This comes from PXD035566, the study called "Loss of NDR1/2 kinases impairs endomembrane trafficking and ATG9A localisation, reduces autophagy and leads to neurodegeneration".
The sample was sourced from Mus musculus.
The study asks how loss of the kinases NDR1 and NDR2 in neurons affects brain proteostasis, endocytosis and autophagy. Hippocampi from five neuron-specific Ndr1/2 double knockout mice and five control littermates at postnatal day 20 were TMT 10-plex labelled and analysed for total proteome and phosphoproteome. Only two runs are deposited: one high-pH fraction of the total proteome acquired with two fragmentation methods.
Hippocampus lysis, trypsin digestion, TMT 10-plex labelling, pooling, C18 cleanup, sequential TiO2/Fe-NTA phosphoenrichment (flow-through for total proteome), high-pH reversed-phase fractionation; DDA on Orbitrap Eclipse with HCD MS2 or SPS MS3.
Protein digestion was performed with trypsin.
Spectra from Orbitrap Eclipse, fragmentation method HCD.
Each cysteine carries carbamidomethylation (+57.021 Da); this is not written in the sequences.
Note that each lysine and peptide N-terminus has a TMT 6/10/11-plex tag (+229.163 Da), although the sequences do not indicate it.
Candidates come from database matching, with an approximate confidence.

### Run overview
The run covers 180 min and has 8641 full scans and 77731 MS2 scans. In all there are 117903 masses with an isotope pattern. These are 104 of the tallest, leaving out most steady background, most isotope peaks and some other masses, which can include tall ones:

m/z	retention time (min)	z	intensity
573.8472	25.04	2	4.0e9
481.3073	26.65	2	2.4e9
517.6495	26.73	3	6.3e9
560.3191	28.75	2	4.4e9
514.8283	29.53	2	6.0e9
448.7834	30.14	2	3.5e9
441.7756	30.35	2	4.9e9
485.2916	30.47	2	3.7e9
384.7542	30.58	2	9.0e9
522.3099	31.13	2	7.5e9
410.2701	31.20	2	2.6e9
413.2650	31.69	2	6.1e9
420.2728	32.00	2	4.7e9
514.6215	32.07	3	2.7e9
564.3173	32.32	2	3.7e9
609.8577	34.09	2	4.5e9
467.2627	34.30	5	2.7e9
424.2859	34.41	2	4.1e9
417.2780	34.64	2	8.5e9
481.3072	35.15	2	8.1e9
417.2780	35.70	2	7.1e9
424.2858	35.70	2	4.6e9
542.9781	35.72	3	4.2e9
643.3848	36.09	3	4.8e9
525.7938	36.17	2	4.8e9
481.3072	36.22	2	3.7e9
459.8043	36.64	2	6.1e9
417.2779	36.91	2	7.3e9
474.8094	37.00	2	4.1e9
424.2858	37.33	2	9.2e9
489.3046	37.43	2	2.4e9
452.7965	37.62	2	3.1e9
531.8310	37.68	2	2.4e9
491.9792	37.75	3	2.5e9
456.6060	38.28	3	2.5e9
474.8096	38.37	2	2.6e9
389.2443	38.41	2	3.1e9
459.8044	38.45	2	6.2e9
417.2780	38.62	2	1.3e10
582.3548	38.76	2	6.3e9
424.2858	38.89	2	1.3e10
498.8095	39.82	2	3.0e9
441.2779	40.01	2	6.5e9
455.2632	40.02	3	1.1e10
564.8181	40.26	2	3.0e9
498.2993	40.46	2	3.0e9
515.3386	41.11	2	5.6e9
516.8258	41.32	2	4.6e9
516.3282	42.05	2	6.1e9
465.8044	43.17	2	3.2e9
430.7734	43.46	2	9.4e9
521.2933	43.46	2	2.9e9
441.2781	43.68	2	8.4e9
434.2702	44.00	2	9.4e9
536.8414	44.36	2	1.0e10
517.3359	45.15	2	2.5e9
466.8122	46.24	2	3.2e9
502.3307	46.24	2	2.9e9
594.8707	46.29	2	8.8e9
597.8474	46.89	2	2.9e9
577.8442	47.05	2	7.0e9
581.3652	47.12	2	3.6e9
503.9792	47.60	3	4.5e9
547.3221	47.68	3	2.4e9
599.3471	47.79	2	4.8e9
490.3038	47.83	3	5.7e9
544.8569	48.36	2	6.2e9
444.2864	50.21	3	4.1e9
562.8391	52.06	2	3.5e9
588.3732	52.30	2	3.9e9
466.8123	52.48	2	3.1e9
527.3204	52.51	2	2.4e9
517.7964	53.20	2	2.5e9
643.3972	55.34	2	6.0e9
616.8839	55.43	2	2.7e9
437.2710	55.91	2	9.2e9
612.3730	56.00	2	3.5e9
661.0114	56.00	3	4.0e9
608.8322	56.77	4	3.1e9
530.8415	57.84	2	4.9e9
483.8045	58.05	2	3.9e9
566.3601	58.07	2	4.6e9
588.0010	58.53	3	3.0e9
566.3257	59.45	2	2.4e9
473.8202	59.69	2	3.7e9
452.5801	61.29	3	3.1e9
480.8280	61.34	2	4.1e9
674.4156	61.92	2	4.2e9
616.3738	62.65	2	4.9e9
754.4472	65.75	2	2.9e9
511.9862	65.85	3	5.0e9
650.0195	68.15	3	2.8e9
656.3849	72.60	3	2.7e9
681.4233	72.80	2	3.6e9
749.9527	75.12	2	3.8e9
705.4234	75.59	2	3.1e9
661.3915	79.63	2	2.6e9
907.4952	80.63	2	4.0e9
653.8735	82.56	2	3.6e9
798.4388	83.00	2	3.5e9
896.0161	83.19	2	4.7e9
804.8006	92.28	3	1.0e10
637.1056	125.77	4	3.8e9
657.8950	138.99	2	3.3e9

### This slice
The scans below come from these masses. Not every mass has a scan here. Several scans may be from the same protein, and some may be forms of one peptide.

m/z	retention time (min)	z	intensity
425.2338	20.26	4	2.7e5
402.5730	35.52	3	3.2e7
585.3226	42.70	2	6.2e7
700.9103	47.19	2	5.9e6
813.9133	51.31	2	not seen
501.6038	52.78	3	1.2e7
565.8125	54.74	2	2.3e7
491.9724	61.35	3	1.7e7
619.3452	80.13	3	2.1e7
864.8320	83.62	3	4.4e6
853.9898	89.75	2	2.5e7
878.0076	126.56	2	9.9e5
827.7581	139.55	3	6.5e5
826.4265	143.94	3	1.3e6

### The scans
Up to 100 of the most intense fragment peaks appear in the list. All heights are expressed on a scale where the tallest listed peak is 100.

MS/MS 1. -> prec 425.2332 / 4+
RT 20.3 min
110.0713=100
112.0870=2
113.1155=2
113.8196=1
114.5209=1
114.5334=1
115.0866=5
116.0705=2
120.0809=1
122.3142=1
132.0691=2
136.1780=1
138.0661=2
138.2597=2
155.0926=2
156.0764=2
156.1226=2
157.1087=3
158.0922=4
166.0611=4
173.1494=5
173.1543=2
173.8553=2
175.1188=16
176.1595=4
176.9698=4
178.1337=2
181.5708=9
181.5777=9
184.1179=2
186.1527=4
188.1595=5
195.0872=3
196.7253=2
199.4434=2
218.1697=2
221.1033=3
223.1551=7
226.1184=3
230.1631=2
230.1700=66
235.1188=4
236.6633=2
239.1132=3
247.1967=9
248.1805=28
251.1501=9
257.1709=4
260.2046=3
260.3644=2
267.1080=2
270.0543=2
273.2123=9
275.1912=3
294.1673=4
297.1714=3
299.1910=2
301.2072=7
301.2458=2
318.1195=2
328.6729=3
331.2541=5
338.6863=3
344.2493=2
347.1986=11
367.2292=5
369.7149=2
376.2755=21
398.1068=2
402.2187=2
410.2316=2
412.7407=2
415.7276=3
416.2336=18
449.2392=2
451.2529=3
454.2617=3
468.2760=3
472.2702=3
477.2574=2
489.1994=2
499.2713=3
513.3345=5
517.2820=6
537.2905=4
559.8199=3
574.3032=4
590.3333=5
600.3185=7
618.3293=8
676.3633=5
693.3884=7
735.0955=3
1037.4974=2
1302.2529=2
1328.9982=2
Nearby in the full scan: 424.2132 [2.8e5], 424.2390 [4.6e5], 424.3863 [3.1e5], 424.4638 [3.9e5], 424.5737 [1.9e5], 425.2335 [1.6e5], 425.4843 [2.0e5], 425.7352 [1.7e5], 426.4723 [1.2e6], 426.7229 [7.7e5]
Best hit: ADTTHLHPQHRR (confidence 0.99)
Protein: Protein PAT1 homolog 1 (Patl1, Q3TC46)
Fragment matches:
- y1, 175.1188
- y3, 468.2760
- y5, 693.3884
- y5 2+, 347.1986
- y6 2+, 415.7276
- y7 2+, 472.2702
- b1, 301.2072
- b2, 416.2336
- b3, 517.2820
- b4, 618.3293
- y1-H2O, 157.1087
- y1-NH3, 158.0922
- y3-NH3, 451.2529
- y5-NH3, 676.3633
- y5-NH3 2+, 338.6863
- b3-H2O, 499.2713
- b4-H2O, 600.3185
- a1, 273.2123
- a4, 590.3333
- imm(H), 110.0713
- imm(R-NH3), 112.0870
- whole tag, 230.1700

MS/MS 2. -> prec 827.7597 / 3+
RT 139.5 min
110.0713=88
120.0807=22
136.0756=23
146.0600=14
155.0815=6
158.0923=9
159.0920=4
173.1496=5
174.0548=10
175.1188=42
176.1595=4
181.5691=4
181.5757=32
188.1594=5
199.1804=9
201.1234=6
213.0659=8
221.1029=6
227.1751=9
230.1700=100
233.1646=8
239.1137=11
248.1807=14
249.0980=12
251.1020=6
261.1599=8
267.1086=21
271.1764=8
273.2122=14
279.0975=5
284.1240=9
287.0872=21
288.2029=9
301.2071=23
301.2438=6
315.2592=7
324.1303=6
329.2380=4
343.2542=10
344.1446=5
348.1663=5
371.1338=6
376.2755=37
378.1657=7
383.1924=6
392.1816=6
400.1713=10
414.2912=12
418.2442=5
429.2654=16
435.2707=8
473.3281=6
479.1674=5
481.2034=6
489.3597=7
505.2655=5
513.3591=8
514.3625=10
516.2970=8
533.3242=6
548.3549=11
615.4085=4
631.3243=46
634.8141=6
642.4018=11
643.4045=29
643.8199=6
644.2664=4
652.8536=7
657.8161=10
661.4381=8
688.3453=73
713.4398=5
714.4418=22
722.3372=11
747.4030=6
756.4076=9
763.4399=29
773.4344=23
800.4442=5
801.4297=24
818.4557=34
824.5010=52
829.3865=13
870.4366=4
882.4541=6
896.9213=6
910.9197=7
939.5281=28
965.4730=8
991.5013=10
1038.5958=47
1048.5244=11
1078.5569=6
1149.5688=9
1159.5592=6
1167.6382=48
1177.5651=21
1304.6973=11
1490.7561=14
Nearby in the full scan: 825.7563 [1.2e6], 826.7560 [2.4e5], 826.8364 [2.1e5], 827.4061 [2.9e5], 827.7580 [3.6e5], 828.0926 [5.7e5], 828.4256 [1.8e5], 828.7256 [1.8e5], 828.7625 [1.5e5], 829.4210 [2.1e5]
Best hit: AQSDGIW(+3.99)GEHEVDYILFLR (confidence 0.90)
Protein: Isopentenyl-diphosphate Delta-isomerase 1 (Idi1, P58044)
Fragment matches:
- y1, 175.1188
- y2, 288.2029
- y3, 435.2707
- y4, 548.3549
- y5, 661.4381
- y6, 824.5010
- y7, 939.5281
- y8, 1038.5958
- y9, 1167.6382
- y10, 1304.6973
- y10 2+, 652.8536
- y12, 1490.7561
- b1, 301.2071
- b2, 429.2654
- b3, 516.2970
- b4, 631.3243
- b5, 688.3453
- b6, 801.4297
- b7, 991.5013
- b8, 1048.5244
- b9, 1177.5651
- b10 2+, 657.8161
- b11 2+, 722.3372
- b13 2+, 829.3865
- b14 2+, 910.9197
- y1-NH3, 158.0923
- y2-NH3, 271.1764
- y3-NH3, 418.2442
- b9-H2O, 1159.5592
- a1, 273.2122
- a6, 773.4344
- a9, 1149.5688
- internal IL-CO, 199.1804
- internal IL, 227.1751
- internal LF-CO, 233.1646
- internal EH-CO, 239.1137
- internal EH-H2O, 249.0980
- internal DY-CO, 251.1020
- internal LF, 261.1599
- internal EH, 267.1086
- internal DY, 279.0975
- internal GEH, 324.1303
- internal EVD, 344.1446
- internal VDY, 378.1657
- internal DYI, 392.1816
- internal HEVD, 481.2034
- internal DYIL, 505.2655
- imm(H), 110.0713
- imm(F), 120.0807
- imm(Y), 136.0756
- imm(W), 159.0920
- whole tag, 230.1700

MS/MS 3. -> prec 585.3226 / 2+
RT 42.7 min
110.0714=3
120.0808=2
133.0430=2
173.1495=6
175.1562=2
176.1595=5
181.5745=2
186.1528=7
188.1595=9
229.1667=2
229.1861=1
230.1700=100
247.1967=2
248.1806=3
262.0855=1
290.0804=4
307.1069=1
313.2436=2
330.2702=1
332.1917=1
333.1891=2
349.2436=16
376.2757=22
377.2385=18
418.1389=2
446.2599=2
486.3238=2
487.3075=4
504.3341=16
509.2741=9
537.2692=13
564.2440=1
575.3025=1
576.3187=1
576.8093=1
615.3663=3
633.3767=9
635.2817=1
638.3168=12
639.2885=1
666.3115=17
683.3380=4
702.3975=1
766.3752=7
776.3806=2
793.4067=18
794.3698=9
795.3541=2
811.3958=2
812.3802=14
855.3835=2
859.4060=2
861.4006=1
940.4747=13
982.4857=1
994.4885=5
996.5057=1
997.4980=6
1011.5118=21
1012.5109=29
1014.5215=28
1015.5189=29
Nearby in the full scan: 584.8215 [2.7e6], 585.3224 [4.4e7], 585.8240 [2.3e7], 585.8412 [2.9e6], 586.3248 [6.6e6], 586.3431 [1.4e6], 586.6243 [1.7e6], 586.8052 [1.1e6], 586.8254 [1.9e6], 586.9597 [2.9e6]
Best hit: unknown

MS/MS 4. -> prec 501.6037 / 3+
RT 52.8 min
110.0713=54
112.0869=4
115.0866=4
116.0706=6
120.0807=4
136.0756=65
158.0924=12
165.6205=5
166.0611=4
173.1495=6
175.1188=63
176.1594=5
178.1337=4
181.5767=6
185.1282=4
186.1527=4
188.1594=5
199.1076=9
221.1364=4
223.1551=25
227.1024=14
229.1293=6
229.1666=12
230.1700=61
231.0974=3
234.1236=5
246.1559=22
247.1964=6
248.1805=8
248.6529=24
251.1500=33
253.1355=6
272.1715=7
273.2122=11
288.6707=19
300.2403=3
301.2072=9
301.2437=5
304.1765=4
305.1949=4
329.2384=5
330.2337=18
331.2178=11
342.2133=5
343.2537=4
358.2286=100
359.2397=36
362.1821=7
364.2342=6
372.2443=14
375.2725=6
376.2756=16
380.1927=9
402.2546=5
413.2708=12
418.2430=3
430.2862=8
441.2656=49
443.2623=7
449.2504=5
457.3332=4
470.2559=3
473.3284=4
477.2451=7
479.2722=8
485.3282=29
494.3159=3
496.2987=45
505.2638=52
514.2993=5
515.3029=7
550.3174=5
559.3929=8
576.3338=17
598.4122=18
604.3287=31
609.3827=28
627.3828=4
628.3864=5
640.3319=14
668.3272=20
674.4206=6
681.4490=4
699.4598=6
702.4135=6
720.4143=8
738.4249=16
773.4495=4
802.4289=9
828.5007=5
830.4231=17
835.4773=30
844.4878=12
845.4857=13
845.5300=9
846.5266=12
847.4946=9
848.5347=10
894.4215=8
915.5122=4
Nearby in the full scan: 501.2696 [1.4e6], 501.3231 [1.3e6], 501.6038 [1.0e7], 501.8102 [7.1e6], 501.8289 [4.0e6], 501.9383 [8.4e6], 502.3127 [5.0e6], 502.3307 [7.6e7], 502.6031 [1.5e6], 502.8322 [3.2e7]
Best hit: QM(+15.99)YPELHIAR (confidence 0.99)
Protein: Amyloid beta precursor like protein 1 (Aplp1, Q03157)
Fragment matches:
- y1, 175.1188
- y2, 246.1559
- y3, 359.2397
- y4, 496.2987
- y4 2+, 248.6529
- y5, 609.3827
- y5 2+, 305.1949
- y6, 738.4249
- y7, 835.4773
- y7 2+, 418.2430
- b1, 358.2286
- b2, 505.2638
- b3, 668.3272
- b5, 894.4215
- y1-NH3, 158.0924
- y2-NH3, 229.1293
- y3-NH3, 342.2133
- y4-NH3, 479.2722
- y6-H2O, 720.4143
- b2-CH4SO, 441.2656
- b3-CH4SO, 604.3287
- b5-CH4SO, 830.4231
- a1, 330.2337
- a3, 640.3319
- internal IA, 185.1282
- internal PE-CO, 199.1076
- internal LH-CO, 223.1551
- internal PE, 227.1024
- internal LH, 251.1500
- internal ELH-H2O, 362.1821
- internal LHI, 364.2342
- internal ELH, 380.1927
- internal PELH, 477.2451
- imm(H), 110.0713
- imm(R-NH3), 112.0869
- imm(Y), 136.0756
- whole tag, 230.1700

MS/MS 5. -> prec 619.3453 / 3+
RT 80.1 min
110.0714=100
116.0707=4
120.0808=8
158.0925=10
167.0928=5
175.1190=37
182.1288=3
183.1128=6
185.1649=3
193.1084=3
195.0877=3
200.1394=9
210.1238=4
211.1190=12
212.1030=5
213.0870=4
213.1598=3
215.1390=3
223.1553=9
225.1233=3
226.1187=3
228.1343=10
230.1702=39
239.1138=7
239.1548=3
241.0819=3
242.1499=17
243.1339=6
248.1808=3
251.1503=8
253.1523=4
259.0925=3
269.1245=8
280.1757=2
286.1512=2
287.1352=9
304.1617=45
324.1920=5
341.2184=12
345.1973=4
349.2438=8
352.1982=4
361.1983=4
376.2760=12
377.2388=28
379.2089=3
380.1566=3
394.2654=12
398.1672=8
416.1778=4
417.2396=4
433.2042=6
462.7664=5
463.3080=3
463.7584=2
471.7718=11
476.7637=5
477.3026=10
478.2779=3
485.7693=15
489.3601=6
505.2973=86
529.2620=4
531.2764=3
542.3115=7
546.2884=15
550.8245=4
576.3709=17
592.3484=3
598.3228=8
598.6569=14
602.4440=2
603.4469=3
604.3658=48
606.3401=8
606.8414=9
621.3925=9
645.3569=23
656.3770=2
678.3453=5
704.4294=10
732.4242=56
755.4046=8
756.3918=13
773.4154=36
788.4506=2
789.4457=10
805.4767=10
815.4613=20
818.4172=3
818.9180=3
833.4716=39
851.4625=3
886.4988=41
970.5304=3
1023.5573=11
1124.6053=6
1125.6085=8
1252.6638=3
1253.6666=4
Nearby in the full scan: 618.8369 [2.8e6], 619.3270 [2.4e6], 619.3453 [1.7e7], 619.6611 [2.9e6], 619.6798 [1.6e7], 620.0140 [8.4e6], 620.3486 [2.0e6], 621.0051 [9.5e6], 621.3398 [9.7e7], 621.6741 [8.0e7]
Best hit: FQVQTHLQVIEER (confidence 0.99)
Protein: Amyloid beta precursor like protein 1 (Aplp1, Q03157)
Fragment matches:
- y1, 175.1190
- y2, 304.1617
- y3, 433.2042
- y4, 546.2884
- y5, 645.3569
- y6, 773.4154
- y7, 886.4988
- y8, 1023.5573
- y9, 1124.6053
- y10, 1252.6638
- b1, 377.2388
- b2, 505.2973
- b3, 604.3658
- b4, 732.4242
- b5, 833.4716
- b6, 970.5304
- b6 2+, 485.7693
- b7 2+, 542.3115
- b8 2+, 606.3401
- y1-NH3, 158.0925
- y2-H2O, 286.1512
- y2-NH3, 287.1352
- y3-NH3, 416.1778
- y4-NH3, 529.2620
- y6-H2O, 755.4046
- y6-NH3, 756.3918
- b5-H2O, 815.4613
- b6-H2O 2+, 476.7637
- a1, 349.2438
- a2, 477.3026
- a3, 576.3709
- a4, 704.4294
- a5, 805.4767
- internal VI-CO, 185.1649
- internal QV-CO, 200.1394
- internal TH-CO, 211.1190
- internal VI, 213.1598
- internal IE-CO, 215.1390
- internal HL-CO, 223.1553
- internal IE-H2O, 225.1233
- internal QV, 228.1343
- internal TH, 239.1138
- internal EE-H2O, 241.0819
- internal LQ, 242.1499
- internal IE, 243.1339
- internal HL, 251.1503
- internal EE, 259.0925
- internal LQV, 341.2184
- internal THL, 352.1982
- internal HLQ, 379.2089
- internal HLQV, 478.2779
- imm(H), 110.0714
- imm(F), 120.0808
- whole tag, 230.1702
- b8 2+ 13C, 606.8414
- y9 13C, 1125.6085
- y10 13C, 1253.6666

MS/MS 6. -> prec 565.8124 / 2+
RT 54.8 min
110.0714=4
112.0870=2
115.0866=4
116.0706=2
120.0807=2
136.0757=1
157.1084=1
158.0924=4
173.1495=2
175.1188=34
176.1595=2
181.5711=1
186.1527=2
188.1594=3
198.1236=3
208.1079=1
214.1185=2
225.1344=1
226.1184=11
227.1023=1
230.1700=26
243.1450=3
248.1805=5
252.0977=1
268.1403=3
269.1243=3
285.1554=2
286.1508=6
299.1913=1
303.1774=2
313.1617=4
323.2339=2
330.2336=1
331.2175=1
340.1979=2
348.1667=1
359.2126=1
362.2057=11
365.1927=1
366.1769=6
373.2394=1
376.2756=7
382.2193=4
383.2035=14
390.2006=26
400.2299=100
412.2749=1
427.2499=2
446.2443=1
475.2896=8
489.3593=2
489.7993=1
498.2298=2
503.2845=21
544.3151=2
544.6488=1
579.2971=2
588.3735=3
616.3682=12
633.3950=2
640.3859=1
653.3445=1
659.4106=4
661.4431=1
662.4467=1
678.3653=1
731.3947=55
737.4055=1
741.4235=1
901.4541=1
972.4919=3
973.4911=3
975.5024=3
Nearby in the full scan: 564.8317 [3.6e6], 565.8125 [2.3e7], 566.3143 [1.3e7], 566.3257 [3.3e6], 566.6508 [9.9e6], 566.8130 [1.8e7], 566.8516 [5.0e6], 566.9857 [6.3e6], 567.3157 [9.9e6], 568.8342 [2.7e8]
Best hit: CLLDPQR (confidence 0.99)
Protein: Amyloid beta precursor like protein 1 (Aplp1, Q03157)
Fragment matches:
- y1, 175.1188
- y2, 303.1774
- y3, 400.2299
- y6, 741.4235
- b1, 390.2006
- b2, 503.2845
- b3, 616.3682
- b4, 731.3947
- y1-H2O, 157.1084
- y1-NH3, 158.0924
- y2-NH3, 286.1508
- y3-H2O, 382.2193
- y3-NH3, 383.2035
- y4-NH3, 498.2298
- a1, 362.2057
- a2, 475.2896
- a3, 588.3735
- internal PQ-CO, 198.1236
- internal PQ, 226.1184
- imm(R-NH3), 112.0870
- whole tag, 230.1700

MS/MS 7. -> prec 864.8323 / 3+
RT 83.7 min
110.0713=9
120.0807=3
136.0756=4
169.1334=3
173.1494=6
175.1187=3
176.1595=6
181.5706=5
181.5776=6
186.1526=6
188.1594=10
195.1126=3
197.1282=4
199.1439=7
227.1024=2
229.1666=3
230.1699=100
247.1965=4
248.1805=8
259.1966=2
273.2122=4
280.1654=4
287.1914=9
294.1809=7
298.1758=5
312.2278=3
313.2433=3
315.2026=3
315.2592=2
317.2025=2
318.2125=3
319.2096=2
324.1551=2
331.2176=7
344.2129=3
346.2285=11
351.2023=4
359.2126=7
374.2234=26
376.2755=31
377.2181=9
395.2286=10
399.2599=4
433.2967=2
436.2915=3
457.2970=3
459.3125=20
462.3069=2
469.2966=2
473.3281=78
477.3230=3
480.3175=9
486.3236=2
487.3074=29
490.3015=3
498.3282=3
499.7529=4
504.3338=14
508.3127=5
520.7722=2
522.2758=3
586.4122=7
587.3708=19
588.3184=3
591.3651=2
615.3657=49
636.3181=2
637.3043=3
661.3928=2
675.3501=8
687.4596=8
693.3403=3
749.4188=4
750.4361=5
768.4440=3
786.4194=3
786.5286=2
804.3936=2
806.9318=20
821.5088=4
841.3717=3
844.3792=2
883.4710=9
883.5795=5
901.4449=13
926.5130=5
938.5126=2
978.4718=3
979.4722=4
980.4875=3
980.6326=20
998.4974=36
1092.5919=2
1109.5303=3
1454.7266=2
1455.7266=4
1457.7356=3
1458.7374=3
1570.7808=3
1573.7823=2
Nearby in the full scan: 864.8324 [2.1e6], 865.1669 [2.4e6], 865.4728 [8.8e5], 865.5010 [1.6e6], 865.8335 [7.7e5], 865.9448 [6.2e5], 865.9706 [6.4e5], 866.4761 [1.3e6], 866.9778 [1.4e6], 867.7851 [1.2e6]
Best hit: GSLQPPESKDDPPVTLPK (confidence 0.99)
Protein: Amyloid beta precursor like protein 1 (Aplp1, Q03157)
Fragment matches:
- y1, 376.2755
- y2, 473.3281
- y3, 586.4122
- y4, 687.4596
- y5, 786.5286
- y6, 883.5795
- y7, 980.6326
- b1, 287.1914
- b2, 374.2234
- b3, 487.3074
- b4, 615.3657
- b7, 938.5126
- b10 2+, 749.4188
- b11 2+, 806.9318
- b3-H2O, 469.2966
- a1, 259.1966
- a2, 346.2285
- a3, 459.3125
- a4, 587.3708
- internal PV-CO, 169.1334
- internal PP, 195.1126
- internal PV, 197.1282
- internal PE, 227.1024
- internal PVT-H2O, 280.1654
- internal PPV, 294.1809
- internal PVT, 298.1758
- internal PPE, 324.1551
- internal PPVT, 395.2286
- internal PPVTL, 508.3127
- internal KDD, 588.3184
- internal SKDD, 675.3501
- internal PPESK, 768.4440
- internal PESKD, 786.4194
- internal PPESKD, 883.4710
- internal PESKDD, 901.4449
- whole tag, 230.1699

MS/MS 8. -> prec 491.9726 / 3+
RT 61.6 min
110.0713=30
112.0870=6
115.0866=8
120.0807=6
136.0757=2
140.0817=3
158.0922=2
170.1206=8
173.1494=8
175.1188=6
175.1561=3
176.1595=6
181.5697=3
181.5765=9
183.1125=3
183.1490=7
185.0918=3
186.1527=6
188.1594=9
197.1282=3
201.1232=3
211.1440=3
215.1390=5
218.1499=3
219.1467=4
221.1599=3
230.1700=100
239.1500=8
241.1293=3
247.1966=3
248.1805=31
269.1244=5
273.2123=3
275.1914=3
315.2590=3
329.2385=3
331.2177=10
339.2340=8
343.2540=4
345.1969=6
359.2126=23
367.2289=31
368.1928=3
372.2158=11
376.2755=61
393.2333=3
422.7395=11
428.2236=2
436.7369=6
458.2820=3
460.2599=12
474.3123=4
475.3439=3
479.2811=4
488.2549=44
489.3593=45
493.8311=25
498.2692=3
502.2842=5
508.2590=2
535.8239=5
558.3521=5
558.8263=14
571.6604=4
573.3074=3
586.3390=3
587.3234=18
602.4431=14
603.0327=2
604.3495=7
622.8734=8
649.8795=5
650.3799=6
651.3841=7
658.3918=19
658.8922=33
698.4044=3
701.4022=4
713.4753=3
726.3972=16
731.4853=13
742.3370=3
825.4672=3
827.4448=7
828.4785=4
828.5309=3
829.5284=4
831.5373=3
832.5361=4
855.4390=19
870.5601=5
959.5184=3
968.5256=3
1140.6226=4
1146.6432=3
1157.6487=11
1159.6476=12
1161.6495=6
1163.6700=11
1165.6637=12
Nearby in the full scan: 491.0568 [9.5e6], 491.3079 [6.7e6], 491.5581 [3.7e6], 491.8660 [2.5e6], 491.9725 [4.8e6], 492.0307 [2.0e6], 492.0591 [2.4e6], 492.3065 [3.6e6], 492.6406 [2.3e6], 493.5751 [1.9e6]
Best hit: EEVREILK (confidence 0.99)
Protein: Isopentenyl-diphosphate Delta-isomerase 1 (Idi1, P58044)
Fragment matches:
- y1, 376.2755
- y2, 489.3593
- y3, 602.4431
- y4, 731.4853
- y6 2+, 493.8311
- y7 2+, 558.3521
- b1, 359.2126
- b2, 488.2549
- b3, 587.3234
- b4 2+, 372.2158
- b5 2+, 436.7369
- y4-H2O, 713.4753
- y5-NH3, 870.5601
- b4-NH3, 726.3972
- b5-NH3, 855.4390
- b5-NH3 2+, 428.2236
- b6-NH3, 968.5256
- a1, 331.2177
- a2, 460.2599
- imm(R-NH3), 112.0870
- whole tag, 230.1700

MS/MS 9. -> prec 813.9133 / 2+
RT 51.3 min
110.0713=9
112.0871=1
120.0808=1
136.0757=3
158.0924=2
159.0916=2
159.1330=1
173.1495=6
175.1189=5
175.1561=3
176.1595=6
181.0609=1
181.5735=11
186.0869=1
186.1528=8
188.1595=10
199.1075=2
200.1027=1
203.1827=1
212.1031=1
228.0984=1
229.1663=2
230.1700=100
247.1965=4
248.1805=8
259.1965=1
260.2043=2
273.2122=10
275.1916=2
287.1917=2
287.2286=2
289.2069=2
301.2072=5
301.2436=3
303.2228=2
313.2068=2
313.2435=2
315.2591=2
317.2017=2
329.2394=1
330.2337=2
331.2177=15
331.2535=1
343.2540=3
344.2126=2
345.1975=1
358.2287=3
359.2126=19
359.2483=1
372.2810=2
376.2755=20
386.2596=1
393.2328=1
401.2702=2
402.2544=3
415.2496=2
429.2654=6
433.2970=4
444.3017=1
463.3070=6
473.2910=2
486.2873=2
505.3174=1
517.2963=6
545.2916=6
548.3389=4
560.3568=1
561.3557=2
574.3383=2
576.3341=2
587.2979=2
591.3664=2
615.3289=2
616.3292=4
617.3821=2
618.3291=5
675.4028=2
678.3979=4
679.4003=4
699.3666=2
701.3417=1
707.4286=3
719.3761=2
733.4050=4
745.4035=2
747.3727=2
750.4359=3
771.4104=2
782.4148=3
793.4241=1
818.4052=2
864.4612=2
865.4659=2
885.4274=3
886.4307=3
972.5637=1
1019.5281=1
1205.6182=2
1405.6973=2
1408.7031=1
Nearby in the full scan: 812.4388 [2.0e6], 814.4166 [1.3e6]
Best hit: EWAM(+15.99)ADSQSK (confidence 0.99)
Protein: Amyloid beta precursor like protein 1 (Aplp1, Q03157)
Fragment matches:
- y1, 376.2755
- y2, 463.3070
- y3, 591.3664
- y4, 678.3979
- y5, 793.4241
- y6, 864.4612
- b1, 359.2126
- b2, 545.2916
- b3, 616.3292
- y1-NH3, 359.2483
- y3-NH3, 574.3383
- b4-CH4SO, 699.3666
- b6-CH4SO, 885.4274
- a1, 331.2177
- a2, 517.2963
- imm(W), 159.0916
- whole tag, 230.1700
- b6-CH4SO 13C, 886.4307

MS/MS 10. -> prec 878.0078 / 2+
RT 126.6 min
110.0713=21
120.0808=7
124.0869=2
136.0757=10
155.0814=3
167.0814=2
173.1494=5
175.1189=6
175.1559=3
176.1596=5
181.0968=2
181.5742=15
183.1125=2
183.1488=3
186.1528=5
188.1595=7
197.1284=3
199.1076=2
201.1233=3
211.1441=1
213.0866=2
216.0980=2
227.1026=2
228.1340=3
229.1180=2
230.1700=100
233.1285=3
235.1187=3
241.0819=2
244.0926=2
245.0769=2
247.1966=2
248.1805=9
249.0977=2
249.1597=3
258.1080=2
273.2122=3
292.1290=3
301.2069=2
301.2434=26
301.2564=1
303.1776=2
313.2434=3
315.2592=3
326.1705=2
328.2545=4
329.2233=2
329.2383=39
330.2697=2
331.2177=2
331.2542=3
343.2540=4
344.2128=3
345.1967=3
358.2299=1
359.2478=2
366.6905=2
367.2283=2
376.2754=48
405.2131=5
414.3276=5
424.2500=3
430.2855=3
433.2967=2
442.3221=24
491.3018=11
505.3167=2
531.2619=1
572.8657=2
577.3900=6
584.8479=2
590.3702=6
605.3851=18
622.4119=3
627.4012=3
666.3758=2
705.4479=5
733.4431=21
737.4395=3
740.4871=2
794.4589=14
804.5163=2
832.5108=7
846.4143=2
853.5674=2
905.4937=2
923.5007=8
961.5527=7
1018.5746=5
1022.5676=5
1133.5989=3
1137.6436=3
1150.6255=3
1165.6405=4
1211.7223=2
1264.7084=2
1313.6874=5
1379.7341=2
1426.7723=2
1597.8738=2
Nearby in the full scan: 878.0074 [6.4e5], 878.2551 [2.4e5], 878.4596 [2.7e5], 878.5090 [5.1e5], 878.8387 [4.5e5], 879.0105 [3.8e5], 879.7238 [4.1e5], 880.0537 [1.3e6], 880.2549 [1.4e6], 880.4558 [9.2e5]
Best hit: VLYQVEGFVDK (confidence 0.99)
Protein: Unconventional myosin-Ib (Myo1b, P46735)
Fragment matches:
- y1, 376.2754
- y2, 491.3018
- y3, 590.3702
- y4, 737.4395
- y5, 794.4589
- y6, 923.5007
- y7, 1022.5676
- y8, 1150.6255
- y9, 1313.6874
- y10, 1426.7723
- b1, 329.2383
- b2, 442.3221
- b3, 605.3851
- b4, 733.4431
- b5, 832.5108
- b6, 961.5527
- b7, 1018.5746
- b8, 1165.6405
- b9, 1264.7084
- b10, 1379.7341
- y1-NH3, 359.2478
- y6-H2O, 905.4937
- y8-NH3, 1133.5989
- a1, 301.2434
- a2, 414.3276
- a3, 577.3900
- a4, 705.4479
- a5, 804.5163
- a8, 1137.6436
- internal VE-CO, 201.1233
- internal QV, 228.1340
- internal VE, 229.1180
- internal YQ, 292.1290
- internal LYQ, 405.2131
- imm(F), 120.0808
- imm(Y), 136.0757
- whole tag, 230.1700

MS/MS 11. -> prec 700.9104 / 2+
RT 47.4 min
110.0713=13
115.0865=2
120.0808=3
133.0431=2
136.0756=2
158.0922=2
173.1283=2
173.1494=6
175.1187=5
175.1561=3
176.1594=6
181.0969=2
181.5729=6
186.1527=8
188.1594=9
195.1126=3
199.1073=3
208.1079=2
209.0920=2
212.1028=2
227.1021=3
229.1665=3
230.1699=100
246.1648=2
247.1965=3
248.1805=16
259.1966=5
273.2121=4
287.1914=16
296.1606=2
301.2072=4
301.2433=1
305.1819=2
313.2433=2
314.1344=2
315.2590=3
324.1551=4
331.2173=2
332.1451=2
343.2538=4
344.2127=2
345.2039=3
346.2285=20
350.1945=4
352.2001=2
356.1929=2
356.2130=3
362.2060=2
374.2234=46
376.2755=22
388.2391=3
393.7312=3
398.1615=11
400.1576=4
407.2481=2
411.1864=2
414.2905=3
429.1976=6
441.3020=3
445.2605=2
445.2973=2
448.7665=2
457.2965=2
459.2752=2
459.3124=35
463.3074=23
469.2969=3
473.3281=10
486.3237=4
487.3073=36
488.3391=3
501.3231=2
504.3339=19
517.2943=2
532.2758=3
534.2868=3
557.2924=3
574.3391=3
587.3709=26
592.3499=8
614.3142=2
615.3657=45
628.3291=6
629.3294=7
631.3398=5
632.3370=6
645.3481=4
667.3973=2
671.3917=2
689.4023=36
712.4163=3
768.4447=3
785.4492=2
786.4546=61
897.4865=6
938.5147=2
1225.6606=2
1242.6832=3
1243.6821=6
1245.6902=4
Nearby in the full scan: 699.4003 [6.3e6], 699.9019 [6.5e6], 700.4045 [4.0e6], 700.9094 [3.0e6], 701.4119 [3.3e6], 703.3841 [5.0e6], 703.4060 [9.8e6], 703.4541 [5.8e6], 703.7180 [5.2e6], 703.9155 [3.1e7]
Relative to scan 7, this peptide measures about 1191.67 Da lighter. Shared peaks include scan 7's b1, b2, b3, b4, b7 and y1.
Best hit: GSLQPPESK (confidence 0.99)
Protein: Amyloid beta precursor like protein 1 (Aplp1, Q03157)
Fragment matches:
- y1, 376.2755
- y2, 463.3074
- y3, 592.3499
- y4, 689.4023
- y4 2+, 345.2039
- y5, 786.4546
- y5 2+, 393.7312
- b1, 287.1914
- b2, 374.2234
- b3, 487.3073
- b4, 615.3657
- b5, 712.4163
- b7, 938.5147
- y2-H2O, 445.2973
- y3-H2O, 574.3391
- y4-H2O, 671.3917
- y5-H2O, 768.4447
- y6-NH3, 897.4865
- b2-H2O, 356.2130
- b3-H2O, 469.2969
- a1, 259.1966
- a2, 346.2285
- a3, 459.3124
- a4, 587.3709
- internal PP, 195.1126
- internal PE-CO, 199.1073
- internal PE-H2O, 209.0920
- internal PE, 227.1021
- internal PES, 314.1344
- internal PPE, 324.1551
- internal PPES, 411.1864
- whole tag, 230.1699

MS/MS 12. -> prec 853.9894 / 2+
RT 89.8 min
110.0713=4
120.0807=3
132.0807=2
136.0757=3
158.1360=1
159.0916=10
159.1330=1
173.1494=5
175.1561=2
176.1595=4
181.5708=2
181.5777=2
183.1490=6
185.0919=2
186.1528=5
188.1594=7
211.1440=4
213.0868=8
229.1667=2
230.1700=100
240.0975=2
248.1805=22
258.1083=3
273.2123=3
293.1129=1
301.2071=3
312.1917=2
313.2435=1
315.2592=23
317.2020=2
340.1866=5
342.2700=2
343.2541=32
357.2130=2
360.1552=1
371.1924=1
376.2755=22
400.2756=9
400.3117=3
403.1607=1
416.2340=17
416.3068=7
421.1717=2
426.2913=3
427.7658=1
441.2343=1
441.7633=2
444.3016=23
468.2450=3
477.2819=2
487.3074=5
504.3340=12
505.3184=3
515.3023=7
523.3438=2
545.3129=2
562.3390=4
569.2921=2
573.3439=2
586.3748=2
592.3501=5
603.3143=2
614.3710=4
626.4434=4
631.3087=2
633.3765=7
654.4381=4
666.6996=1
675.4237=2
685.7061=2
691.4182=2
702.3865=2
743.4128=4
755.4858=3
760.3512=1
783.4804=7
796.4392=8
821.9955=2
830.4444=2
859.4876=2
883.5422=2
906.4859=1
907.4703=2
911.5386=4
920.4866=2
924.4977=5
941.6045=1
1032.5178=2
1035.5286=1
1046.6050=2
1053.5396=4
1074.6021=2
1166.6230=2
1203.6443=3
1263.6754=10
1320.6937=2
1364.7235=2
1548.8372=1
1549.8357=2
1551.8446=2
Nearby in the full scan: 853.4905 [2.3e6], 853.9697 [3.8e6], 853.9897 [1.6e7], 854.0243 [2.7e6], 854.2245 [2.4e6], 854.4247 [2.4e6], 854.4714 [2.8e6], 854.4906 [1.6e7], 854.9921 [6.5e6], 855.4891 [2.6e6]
Best hit: LTPLEQYEQK (confidence 0.99)
Protein: Amyloid beta precursor like protein 1 (Aplp1, Q03157)
Fragment matches:
- y1, 376.2755
- y2, 504.3340
- y3, 633.3765
- y4, 796.4392
- y5, 924.4977
- y6, 1053.5396
- y7, 1166.6230
- y8, 1263.6754
- y9, 1364.7235
- b1, 343.2541
- b2, 444.3016
- b4, 654.4381
- b5, 783.4804
- b6, 911.5386
- b7, 1074.6021
- b8, 1203.6443
- y2-NH3, 487.3074
- y5-H2O, 906.4859
- y5-NH3, 907.4703
- y6-H2O, 1035.5286
- b2-H2O, 426.2913
- b3-H2O, 523.3438
- a1, 315.2592
- a2, 416.3068
- a4, 626.4434
- a5, 755.4858
- a6, 883.5422
- a7, 1046.6050
- internal TPL, 312.1917
- internal PLE, 340.1866
- internal LEQ, 371.1924
- internal EQY-H2O, 403.1607
- internal EQY, 421.1717
- internal TPLE, 441.2343
- internal PLEQ, 468.2450
- internal PLEQY, 631.3087
- internal PLEQYE, 760.3512
- imm(Y), 136.0757
- whole tag, 230.1700

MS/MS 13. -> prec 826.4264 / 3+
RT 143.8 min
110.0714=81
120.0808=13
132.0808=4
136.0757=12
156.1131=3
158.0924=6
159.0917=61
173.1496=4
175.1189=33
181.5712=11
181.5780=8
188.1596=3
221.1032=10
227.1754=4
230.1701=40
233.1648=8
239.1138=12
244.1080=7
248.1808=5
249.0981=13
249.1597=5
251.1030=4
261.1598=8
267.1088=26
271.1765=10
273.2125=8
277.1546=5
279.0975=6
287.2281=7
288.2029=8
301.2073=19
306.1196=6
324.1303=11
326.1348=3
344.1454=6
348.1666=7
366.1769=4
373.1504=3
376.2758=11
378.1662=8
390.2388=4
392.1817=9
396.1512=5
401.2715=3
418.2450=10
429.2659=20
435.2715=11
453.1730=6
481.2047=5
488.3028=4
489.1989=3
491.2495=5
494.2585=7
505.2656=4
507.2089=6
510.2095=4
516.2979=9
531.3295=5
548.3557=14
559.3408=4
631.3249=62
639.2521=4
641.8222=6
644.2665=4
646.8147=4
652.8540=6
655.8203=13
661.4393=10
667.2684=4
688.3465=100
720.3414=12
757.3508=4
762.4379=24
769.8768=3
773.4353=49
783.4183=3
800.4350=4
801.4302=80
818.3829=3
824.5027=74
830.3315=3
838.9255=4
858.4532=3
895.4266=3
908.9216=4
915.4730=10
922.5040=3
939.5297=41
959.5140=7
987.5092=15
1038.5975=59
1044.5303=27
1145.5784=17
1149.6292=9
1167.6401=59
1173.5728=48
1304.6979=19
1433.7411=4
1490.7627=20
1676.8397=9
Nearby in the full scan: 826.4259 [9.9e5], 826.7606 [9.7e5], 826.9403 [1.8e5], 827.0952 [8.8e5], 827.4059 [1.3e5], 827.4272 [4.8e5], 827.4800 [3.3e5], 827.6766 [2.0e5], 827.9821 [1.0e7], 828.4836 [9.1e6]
Compared with scan 2, the neutral mass is about 4.00 Da lighter. The peaks in common include scan 2's y5, y6, y7, y8, y9, y10, y10 2+ and y12. Shifted by that mass, divided by the ion's charge: that scan's b7 to 987.5092, b8 to 1044.5303, b9 to 1173.5728, b10 2+ to 655.8203, b11 2+ to 720.3414.
Best hit: AQSDGIWGEHEVDYILFLR (confidence 0.99)
Protein: Isopentenyl-diphosphate Delta-isomerase 1 (Idi1, P58044)
Fragment matches:
- y1, 175.1189
- y2, 288.2029
- y3, 435.2715
- y4, 548.3557
- y5, 661.4393
- y6, 824.5027
- y7, 939.5297
- y8, 1038.5975
- y9, 1167.6401
- y10, 1304.6979
- y10 2+, 652.8540
- y11, 1433.7411
- y12, 1490.7627
- y13, 1676.8397
- y13 2+, 838.9255
- b1, 301.2073
- b2, 429.2659
- b3, 516.2979
- b4, 631.3249
- b5, 688.3465
- b6, 801.4302
- b7, 987.5092
- b8, 1044.5303
- b9, 1173.5728
- b10 2+, 655.8203
- b11 2+, 720.3414
- b12 2+, 769.8768
- b14 2+, 908.9216
- y1-NH3, 158.0924
- y2-NH3, 271.1765
- y3-NH3, 418.2450
- y4-NH3, 531.3295
- y7-NH3, 922.5040
- y9-H2O, 1149.6292
- y15-NH3 2+, 915.4730
- b6-H2O, 783.4183
- b10-H2O 2+, 646.8147
- b13-H2O 2+, 818.3829
- a1, 273.2125
- a2, 401.2715
- a3, 488.3028
- a6, 773.4353
- a7, 959.5140
- a9, 1145.5784
- internal IL, 227.1754
- internal LF-CO, 233.1648
- internal EH-CO, 239.1138
- internal WG, 244.1080
- internal EH-H2O, 249.0981
- internal YI-CO, 249.1597
- internal DY-CO, 251.1030
- internal LF, 261.1598
- internal EH, 267.1088
- internal YI, 277.1546
- internal DY, 279.0975
- internal GEH-H2O, 306.1196
- internal GEH, 324.1303
- internal EVD-H2O, 326.1348
- internal EVD, 344.1454
- internal HEV-H2O, 348.1666
- internal HEV, 366.1769
- internal WGE, 373.1504
- internal VDY, 378.1662
- internal YIL, 390.2388
- internal DYI, 392.1817
- internal EHE, 396.1512
- internal GEHE, 453.1730
- internal HEVD, 481.2047
- internal VDYI, 491.2495
- internal DYIL, 505.2656
- internal EVDY, 507.2089
- internal WGEH, 510.2095
- imm(H), 110.0714
- imm(F), 120.0808
- imm(Y), 136.0757
- imm(W), 159.0917
- whole tag, 230.1701

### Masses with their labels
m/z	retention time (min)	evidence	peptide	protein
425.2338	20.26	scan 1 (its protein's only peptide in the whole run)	ADTTHLHPQHRR	Patl1 (rests on one peptide)
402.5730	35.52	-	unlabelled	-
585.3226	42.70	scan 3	unlabelled	-
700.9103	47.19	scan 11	GSLQPPESK	Aplp1
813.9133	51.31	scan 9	EWAM(+15.99)ADSQSK	Aplp1
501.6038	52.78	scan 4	QM(+15.99)YPELHIAR	Aplp1
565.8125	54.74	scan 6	CLLDPQR	Aplp1
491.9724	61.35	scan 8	EEVREILK	Idi1
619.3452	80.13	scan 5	FQVQTHLQVIEER	Aplp1
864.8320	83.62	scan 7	GSLQPPESKDDPPVTLPK	Aplp1
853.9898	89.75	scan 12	LTPLEQYEQK	Aplp1
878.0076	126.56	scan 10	VLYQVEGFVDK	Myo1b
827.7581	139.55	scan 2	AQSDGIW(+3.99)GEHEVDYILFLR	Idi1
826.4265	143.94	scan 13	AQSDGIWGEHEVDYILFLR	Idi1

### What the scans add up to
- Scans 2, 8 and 13: 2 peptides of Isopentenyl-diphosphate Delta-isomerase 1 (Idi1, P58044). These scans cover residues 138-156 and 177-184 of its 227 residues.
- Scans 4, 5, 6, 7, 9, 11 and 12: 7 peptides of Amyloid beta precursor like protein 1 (Aplp1, Q03157). These scans cover residues 84-90, 97-106, 335-344, 451-463, 512-529 and 544-553 of its 654 residues.